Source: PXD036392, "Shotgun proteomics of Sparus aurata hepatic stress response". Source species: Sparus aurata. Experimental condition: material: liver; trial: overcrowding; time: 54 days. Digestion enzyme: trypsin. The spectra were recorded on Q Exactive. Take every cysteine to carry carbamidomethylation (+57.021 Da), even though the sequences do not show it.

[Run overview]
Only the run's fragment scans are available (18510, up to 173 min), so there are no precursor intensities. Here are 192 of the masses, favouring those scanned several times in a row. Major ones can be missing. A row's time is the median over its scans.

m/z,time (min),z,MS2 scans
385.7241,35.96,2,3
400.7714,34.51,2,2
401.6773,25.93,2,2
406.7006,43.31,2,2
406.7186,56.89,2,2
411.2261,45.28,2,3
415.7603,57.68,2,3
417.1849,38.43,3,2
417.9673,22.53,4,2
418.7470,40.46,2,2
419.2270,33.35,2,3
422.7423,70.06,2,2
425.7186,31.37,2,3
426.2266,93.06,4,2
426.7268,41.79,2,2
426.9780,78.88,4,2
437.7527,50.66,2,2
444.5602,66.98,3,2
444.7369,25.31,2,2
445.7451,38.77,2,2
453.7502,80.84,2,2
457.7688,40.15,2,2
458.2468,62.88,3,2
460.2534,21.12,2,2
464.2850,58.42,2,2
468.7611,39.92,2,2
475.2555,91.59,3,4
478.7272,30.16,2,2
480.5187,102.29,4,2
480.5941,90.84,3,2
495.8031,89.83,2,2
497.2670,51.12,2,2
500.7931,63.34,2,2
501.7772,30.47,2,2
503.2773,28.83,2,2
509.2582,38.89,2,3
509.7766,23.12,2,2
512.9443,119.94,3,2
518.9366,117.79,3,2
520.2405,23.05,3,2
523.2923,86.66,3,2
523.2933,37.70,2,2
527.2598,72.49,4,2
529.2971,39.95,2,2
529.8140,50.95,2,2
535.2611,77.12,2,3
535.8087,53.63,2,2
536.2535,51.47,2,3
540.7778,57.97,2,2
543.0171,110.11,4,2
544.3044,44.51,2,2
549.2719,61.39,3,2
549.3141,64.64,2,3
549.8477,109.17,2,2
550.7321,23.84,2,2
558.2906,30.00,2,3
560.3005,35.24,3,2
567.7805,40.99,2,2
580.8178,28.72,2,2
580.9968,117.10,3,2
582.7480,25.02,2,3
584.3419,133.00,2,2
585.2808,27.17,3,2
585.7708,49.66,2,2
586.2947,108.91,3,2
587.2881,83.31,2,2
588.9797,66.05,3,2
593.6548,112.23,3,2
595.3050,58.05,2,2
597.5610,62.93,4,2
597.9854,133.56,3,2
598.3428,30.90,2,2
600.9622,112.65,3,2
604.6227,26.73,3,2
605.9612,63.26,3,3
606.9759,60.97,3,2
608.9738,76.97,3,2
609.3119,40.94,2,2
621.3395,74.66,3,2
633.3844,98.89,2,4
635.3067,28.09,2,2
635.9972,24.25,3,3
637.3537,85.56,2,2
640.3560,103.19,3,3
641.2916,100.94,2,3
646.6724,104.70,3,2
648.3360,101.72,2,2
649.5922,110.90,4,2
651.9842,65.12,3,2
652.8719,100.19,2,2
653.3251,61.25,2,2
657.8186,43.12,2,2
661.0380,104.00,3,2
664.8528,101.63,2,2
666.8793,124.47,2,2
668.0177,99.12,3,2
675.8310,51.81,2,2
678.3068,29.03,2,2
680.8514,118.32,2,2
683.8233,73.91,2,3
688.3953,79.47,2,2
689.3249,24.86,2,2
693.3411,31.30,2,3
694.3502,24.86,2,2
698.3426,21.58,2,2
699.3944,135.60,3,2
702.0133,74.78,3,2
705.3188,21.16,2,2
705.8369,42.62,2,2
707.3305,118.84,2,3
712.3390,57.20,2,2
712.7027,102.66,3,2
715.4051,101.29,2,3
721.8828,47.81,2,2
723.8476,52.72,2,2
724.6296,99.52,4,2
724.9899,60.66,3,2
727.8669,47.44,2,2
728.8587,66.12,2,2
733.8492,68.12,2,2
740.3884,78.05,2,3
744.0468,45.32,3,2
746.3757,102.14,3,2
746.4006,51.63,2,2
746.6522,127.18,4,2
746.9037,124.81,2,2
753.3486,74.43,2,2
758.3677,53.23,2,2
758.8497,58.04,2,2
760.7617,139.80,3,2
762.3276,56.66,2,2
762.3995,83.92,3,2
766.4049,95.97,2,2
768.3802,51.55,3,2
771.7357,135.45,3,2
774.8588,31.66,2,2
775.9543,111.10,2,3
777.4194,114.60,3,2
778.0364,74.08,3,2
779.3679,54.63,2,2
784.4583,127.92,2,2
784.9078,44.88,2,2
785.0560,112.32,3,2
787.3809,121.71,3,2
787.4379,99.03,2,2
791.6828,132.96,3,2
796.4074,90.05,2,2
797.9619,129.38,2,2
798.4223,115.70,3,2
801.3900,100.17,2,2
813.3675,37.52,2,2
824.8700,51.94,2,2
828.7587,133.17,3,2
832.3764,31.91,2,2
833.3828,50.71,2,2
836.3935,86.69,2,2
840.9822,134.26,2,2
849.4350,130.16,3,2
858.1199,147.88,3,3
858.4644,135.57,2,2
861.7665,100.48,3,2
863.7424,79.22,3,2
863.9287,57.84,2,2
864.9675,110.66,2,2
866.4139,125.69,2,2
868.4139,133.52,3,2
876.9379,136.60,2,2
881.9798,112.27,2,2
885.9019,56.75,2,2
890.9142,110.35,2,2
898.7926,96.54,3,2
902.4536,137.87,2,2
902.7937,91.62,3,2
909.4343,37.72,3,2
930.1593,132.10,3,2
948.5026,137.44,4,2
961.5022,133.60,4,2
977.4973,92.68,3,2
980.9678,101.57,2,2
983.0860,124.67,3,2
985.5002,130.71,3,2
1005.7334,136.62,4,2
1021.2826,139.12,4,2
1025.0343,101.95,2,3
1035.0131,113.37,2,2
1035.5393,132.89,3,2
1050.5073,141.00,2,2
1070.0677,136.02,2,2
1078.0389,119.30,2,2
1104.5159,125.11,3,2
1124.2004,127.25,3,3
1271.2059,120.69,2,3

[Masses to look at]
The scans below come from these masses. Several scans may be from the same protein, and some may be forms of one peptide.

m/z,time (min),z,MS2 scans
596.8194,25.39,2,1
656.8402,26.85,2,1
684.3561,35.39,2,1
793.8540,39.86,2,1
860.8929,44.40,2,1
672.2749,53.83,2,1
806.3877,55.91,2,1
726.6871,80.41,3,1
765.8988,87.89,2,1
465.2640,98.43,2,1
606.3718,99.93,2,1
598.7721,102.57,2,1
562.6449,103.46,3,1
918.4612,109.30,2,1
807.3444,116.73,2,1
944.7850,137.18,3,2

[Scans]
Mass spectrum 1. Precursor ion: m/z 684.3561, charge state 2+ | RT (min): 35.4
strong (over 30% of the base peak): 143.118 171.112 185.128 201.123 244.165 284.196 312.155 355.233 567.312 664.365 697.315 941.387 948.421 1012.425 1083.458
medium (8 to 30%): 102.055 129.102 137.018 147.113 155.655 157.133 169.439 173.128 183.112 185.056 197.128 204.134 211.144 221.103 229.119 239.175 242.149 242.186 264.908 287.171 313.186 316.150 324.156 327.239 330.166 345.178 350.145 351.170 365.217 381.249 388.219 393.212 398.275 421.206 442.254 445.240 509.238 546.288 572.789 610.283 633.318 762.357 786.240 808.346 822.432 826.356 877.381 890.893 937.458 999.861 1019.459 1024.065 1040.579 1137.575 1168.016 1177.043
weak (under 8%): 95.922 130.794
Candidate: EVTVDSAPPPEPK as its M+2 isotope (confidence 0.90)
From: FinTRIM family, member 82 (ftr82, A0A671UBP6)
Interpreted peaks: 664.37 y6; 201.12 a2; 244.17 y2; 312.16 b3-H2O; 567.31 y5; 937.46 y9; 129.10 y1-H2O; 102.06 a1; 147.11 y1; 421.21 internal PPPE; 316.15 internal TVD; 324.16 internal PPE; 822.43 y8; 330.17 b3; 1137.58 y11; 229.12 b2

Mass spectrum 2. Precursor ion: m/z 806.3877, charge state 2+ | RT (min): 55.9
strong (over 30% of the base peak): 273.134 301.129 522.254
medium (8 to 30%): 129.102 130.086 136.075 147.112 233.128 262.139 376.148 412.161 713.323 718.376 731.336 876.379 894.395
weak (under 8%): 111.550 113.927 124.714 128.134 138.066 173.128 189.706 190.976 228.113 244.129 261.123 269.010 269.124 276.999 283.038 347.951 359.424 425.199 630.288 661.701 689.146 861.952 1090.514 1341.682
Candidate: HYETVTYPVPYDK (confidence 0.99)
From: glucuronosyltransferase (LOC115573261, A0A671YTP2)
Interpreted peaks: 522.25 y4; 273.13 a2; 301.13 b2; 262.14 y2; 376.15 internal PYD; 718.38 y6; 129.10 y1-H2O; 130.09 y1-NH3; 412.16 b3-H2O; 233.13 internal YP-CO; 876.38 b7-H2O; 713.32 b6-H2O; 147.11 y1; 136.08 immonium Y; 731.34 b6; 894.40 b7; 244.13 y2-H2O; 261.12 internal YP; 1090.51 b9; 425.20 y3; 630.29 b5

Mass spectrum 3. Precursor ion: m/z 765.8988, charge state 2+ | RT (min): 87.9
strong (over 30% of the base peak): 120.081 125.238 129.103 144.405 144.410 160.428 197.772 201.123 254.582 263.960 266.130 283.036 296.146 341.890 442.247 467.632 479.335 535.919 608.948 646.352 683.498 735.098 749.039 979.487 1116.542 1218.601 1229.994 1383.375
Candidate: LSLTHFADQITER (confidence 0.90)
From: Desmoplakin (DSP, A0A671Y523)
Interpreted peaks: 979.49 y8; 120.08 immonium F; 1116.54 y9; 646.35 y5; 201.12 b2

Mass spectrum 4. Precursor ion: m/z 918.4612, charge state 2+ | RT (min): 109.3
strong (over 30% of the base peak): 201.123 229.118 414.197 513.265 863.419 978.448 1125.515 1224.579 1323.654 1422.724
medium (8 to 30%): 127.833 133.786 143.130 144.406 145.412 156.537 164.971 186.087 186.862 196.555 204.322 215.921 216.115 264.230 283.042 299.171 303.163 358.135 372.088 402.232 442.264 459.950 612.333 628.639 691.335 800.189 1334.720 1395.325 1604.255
Candidate: DLGQVVVFDATNTTAER (confidence 0.99)
From: 6-phosphofructo-2-kinase/fructose-2, 6-bisphosphatase (Q9YGX7)
Interpreted peaks: 1224.58 y11; 1323.65 y12; 1125.52 y10; 978.45 y9; 201.12 a2; 229.12 b2; 414.20 b4; 513.27 b5; 863.42 y8; 1422.72 y13; 612.33 b6; 299.17 internal LGQ; 691.34 y6; 186.09 internal GQ

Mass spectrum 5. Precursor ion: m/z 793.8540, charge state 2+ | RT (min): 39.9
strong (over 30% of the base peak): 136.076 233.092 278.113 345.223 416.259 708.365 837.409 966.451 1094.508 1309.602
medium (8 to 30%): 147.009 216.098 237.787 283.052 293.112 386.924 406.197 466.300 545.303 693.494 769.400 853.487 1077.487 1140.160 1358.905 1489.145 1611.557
Candidate: YNSQQEEYEAAVR (confidence 0.99)
From: Desmoplakin (DSP, A0A671Y523)
Interpreted peaks: 136.08 immonium Y; 1094.51 y9; 837.41 y7; 278.11 b2; 1309.60 y11; 966.45 y8; 416.26 y4; 345.22 y3; 708.37 y6; 1077.49 y9-NH3; 293.11 internal EY; 216.10 internal SQ; 545.30 y5

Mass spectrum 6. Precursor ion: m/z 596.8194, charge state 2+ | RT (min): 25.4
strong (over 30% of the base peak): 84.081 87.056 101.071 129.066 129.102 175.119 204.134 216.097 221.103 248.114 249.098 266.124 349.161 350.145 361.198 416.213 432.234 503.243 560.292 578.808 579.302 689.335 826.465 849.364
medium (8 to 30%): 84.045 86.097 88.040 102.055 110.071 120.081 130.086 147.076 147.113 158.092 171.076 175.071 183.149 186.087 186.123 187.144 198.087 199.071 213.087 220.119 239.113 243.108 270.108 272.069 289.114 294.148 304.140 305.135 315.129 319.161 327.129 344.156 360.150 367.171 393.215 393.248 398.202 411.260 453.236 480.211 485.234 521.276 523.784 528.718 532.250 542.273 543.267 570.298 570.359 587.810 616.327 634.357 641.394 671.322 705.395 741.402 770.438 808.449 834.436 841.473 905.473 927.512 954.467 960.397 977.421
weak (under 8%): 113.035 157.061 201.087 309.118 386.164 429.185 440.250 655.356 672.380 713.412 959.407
Candidate: QHTPILSPDGK (confidence 0.99)
From: Aminomethyltransferase (AMT, A0A671YXI7)
Interpreted peaks: 249.10 b2-NH3; 204.13 y2; 416.21 y4; 826.47 y8; 350.15 b3-NH3; 503.24 y5; 129.10 y1-H2O; 248.11 b2-H2O; 266.12 b2; 84.08 immonium K-NH3; 101.07 a1; 349.16 b3-H2O; 221.10 internal HT-H2O; 84.05 immonium Q-NH3; 110.07 immonium H; 86.10 immonium L/I; 616.33 y6; 927.51 y9; 147.11 y1; 130.09 y1-NH3; 398.20 y4-H2O; 367.17 b3; 587.81 p-H2O(2+); 523.78 y10-H2O(2+); 186.12 y2-H2O; 88.04 immonium D; 485.23 y5-H2O; 270.11 internal PDG; 319.16 y3; 411.26 internal PILS; 239.11 internal HT; 808.45 y8-H2O; 213.09 internal PD; 672.38 b6-H2O
Probably co-isolated: SSNAEAIQVM(+15.99)K/2 at m/z 597.30, with 175.07 b2; 289.11 b3; 294.15 y2; 360.15 b4; 393.22 y3; 521.28 y4; 634.36 y5; 705.40 y6; 834.44 y7; 905.47 y8

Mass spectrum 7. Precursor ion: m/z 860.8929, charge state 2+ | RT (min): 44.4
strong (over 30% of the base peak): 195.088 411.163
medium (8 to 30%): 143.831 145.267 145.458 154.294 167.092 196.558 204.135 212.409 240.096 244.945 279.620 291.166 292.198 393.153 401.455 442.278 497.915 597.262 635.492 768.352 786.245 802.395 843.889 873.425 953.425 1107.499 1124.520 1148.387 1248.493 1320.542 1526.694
Candidate: GHTDSVQDISFDQSGK (confidence 0.90)
From: Lissencephaly-1 homolog (pafah1b1, A0A671X6F5)
Interpreted peaks: 195.09 b2; 411.16 b4; 1124.52 y10; 291.17 y3; 1526.69 y14; 204.14 y2; 953.43 b9; 167.09 a2; 1107.50 y10-NH3; 393.15 b4-H2O; 768.35 y7; 597.26 b6

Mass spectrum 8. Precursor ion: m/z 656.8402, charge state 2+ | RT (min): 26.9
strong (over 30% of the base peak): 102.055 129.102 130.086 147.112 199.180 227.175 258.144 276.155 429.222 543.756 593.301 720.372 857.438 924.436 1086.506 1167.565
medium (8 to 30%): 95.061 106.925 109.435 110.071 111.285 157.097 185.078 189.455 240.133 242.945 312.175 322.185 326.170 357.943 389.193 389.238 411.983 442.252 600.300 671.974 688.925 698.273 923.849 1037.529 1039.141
Candidate: LLNDHTTEIEK (confidence 0.99)
From: Desmoplakin (DSP, A0A671Y523)
Interpreted peaks: 199.18 a2; 130.09 y1-NH3; 147.11 y1; 129.10 y1-H2O; 258.14 y2-H2O; 276.16 y2; 924.44 b8; 720.37 y6; 857.44 y7; 1086.51 y9; 543.76 y9(2+); 429.22 y7(2+); 593.30 b5; 102.06 immonium E; 227.18 b2; 1037.53 b9; 389.24 y3; 600.30 y10(2+); 110.07 immonium H; 389.19 b7-H2O(2+)

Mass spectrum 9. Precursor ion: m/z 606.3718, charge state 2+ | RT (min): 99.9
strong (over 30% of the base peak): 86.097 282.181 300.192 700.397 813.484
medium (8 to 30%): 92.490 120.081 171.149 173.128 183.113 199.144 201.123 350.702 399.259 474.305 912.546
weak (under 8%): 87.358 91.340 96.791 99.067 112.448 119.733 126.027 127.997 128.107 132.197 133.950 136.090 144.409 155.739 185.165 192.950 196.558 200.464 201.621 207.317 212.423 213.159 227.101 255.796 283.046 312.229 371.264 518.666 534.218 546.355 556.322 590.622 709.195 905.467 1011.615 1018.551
Candidate: VTVVIPEVSIR (confidence 0.99)
From: glucuronosyltransferase (LOC115573261, A0A671YTP2)
Interpreted peaks: 700.40 y6; 282.18 b3-H2O; 86.10 immonium L/I; 813.48 y7; 300.19 b3; 912.55 y8; 201.12 b2; 183.11 b2-H2O; 171.15 internal VV-CO; 173.13 a2; 199.14 internal VV; 399.26 b4; 350.70 y6(2+); 474.31 y4; 1011.62 y9; 213.16 internal VI; 227.10 internal PE; 185.17 internal VI-CO; 312.23 internal VVI; 371.26 a4

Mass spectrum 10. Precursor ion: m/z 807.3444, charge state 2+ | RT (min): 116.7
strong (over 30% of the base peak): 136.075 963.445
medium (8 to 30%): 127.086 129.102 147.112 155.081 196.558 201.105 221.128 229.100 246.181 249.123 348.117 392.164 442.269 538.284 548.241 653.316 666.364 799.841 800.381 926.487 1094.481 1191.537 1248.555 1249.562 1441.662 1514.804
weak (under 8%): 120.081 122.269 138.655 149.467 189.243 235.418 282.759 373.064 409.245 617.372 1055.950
Candidate: DSYGPMYFDEYVK (confidence 0.99)
From: Retinol dehydrogenase 1 (rdh1, A0A671YT31)
Interpreted peaks: 136.08 immonium Y; 963.45 y7; 800.38 y6; 246.18 y2; 1094.48 y8; 348.12 b3-H2O; 653.32 y5; 538.28 y4; 229.10 internal PM; 155.08 internal GP; 127.09 internal GP-CO; 1248.56 y10; 1191.54 y9; 201.11 internal PM-CO; 147.11 y1; 392.16 internal PMY; 129.10 y1-H2O; 409.25 y3; 120.08 immonium F

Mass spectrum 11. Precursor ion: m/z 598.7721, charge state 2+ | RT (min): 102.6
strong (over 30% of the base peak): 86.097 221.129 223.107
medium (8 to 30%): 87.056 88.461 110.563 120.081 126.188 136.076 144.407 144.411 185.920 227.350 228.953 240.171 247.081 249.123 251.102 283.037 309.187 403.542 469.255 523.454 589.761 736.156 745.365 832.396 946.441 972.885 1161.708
Candidate: SYNSFEFFR (confidence 0.99)
From: 6-phosphofructo-2-kinase/fructose-2, 6-bisphosphatase (Q9YGX7)
Interpreted peaks: 223.11 a2; 832.40 y6; 87.06 immonium N; 946.44 y7; 120.08 immonium F; 136.08 immonium Y; 469.26 y3; 745.37 y5; 589.76 p-H2O(2+); 251.10 b2

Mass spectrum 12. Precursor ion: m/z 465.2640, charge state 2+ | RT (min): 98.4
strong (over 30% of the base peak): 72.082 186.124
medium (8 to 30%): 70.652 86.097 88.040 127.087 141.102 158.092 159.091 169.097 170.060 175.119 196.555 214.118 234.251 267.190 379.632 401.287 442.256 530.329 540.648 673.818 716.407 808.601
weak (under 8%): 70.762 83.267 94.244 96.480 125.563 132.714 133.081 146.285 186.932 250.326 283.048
Candidate: NVWEILR (confidence 0.70)
From: Epoxide hydrolase 1 (LOC115596303, A0A671YVR0), if the peptide is right
Interpreted peaks: 186.12 a2; 72.08 immonium V; 175.12 y1; 86.10 immonium L/I; 716.41 y5; 530.33 y4; 159.09 immonium W; 401.29 y3; 214.12 b2; 158.09 y1-NH3

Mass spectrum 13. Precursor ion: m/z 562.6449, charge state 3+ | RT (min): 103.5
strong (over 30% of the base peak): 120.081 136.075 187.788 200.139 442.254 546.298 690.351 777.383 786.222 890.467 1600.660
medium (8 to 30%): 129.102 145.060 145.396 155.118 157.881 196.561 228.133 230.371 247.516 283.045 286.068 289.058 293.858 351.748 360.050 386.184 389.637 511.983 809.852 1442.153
Candidate: NIAGEVVLISGSGSGIGR (confidence 0.90)
From: Short chain dehydrogenase/reductase family 16C, member 5a (SDR16C5, A0A671UCQ9)
Interpreted peaks: 777.38 y9; 200.14 a2; 690.35 y8; 546.30 y6; 890.47 y10; 228.13 b2

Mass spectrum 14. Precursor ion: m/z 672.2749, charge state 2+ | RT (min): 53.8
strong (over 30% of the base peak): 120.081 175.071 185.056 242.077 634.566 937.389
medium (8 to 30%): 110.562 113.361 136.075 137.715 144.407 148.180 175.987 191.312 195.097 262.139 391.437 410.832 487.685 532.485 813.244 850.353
Candidate: DSGFSDVNMEDK (confidence 0.90)
From: Zgc:194242 (zgc:194242, A0A671U2V1)
Interpreted peaks: 120.08 immonium F; 242.08 b3-H2O; 937.39 y8; 175.07 a2; 185.06 b2-H2O; 262.14 y2; 850.35 y7

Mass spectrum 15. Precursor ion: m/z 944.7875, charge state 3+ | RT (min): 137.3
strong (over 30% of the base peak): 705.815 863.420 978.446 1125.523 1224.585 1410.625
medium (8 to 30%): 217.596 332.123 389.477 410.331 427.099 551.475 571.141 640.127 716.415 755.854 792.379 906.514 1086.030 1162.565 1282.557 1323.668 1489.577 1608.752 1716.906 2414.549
Relative to scan 4, the neutral mass is about 996.43 Da heavier. The peaks in common include scan 4's y8, y9, y10, y11 and y12. Shifted by that mass: that scan's b4 to 1410.63 (b12 here), b6 to 1608.75 (b14 here).
Candidate: DVSDYFNRDLGQVVVFDATNTTAER (confidence 0.90)
From: 6-phosphofructo-2-kinase/fructose-2, 6-bisphosphatase (Q9YGX7)
Interpreted peaks: 1125.52 y10; 1224.59 y11; 978.45 y9; 863.42 y8; 705.82 b12(2+); 1410.63 b12; 792.38 y7; 1608.75 b14; 1323.67 y12; 1282.56 b11

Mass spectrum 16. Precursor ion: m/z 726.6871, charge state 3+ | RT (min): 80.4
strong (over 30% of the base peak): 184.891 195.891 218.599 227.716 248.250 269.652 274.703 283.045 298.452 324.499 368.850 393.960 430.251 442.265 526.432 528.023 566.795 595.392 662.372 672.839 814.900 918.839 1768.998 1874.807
Candidate: LYDSAFHPDTGDRMNLIGR (confidence 0.60)
From: Sidoreflexin (SFXN2, A0A671XAI1), if the peptide is right
Interpreted peaks: 672.84 y12(2+); 566.80 y10(2+); 814.90 y14(2+); 430.25 y7(2+)

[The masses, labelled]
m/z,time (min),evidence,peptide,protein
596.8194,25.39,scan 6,QHTPILSPDGK,AMT
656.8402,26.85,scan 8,LLNDHTTEIEK,DSP
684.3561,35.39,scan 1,EVTVDSAPPPEPK as its M+2 isotope,ftr82
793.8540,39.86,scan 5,YNSQQEEYEAAVR,DSP
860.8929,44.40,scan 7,GHTDSVQDISFDQSGK,pafah1b1
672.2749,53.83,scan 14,DSGFSDVNMEDK,Zgc:194242 (A0A671U2V1)
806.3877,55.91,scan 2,HYETVTYPVPYDK,glucuronosyltransferase (A0A671YTP2)
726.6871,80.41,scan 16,LYDSAFHPDTGDRMNLIGR (uncertain),"SFXN2, if the peptide is right"
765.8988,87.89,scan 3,LSLTHFADQITER,DSP
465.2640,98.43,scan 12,NVWEILR (uncertain),"Epoxide hydrolase 1 (A0A671YVR0), if the peptide is right"
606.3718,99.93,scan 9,VTVVIPEVSIR,glucuronosyltransferase (A0A671YTP2)
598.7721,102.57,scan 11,SYNSFEFFR,"6-phosphofructo-2-kinase/fructose-2, 6-bisphosphatase (Q9YGX7)"
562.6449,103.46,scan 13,NIAGEVVLISGSGSGIGR,SDR16C5
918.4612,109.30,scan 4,DLGQVVVFDATNTTAER,"6-phosphofructo-2-kinase/fructose-2, 6-bisphosphatase (Q9YGX7)"
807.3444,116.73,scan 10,DSYGPMYFDEYVK,rdh1
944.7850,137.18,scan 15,DVSDYFNRDLGQVVVFDATNTTAER,"6-phosphofructo-2-kinase/fructose-2, 6-bisphosphatase (Q9YGX7)"

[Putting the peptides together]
- Scans 2 and 9: 2 peptides of glucuronosyltransferase (LOC115573261, A0A671YTP2). These scans cover residues 57-67 and 73-85 of its 513 residues.
- Scans 3, 5 and 8: 3 peptides of Desmoplakin (DSP, A0A671Y523). These scans cover residues 1137-1149, 1540-1550 and 2399-2411 of its 2715 residues.
- Scans 4, 11 and 15: 3 peptides of 6-phosphofructo-2-kinase/fructose-2, 6-bisphosphatase (Q9YGX7). These scans cover residues 86-94 and 114-138 of its 470 residues.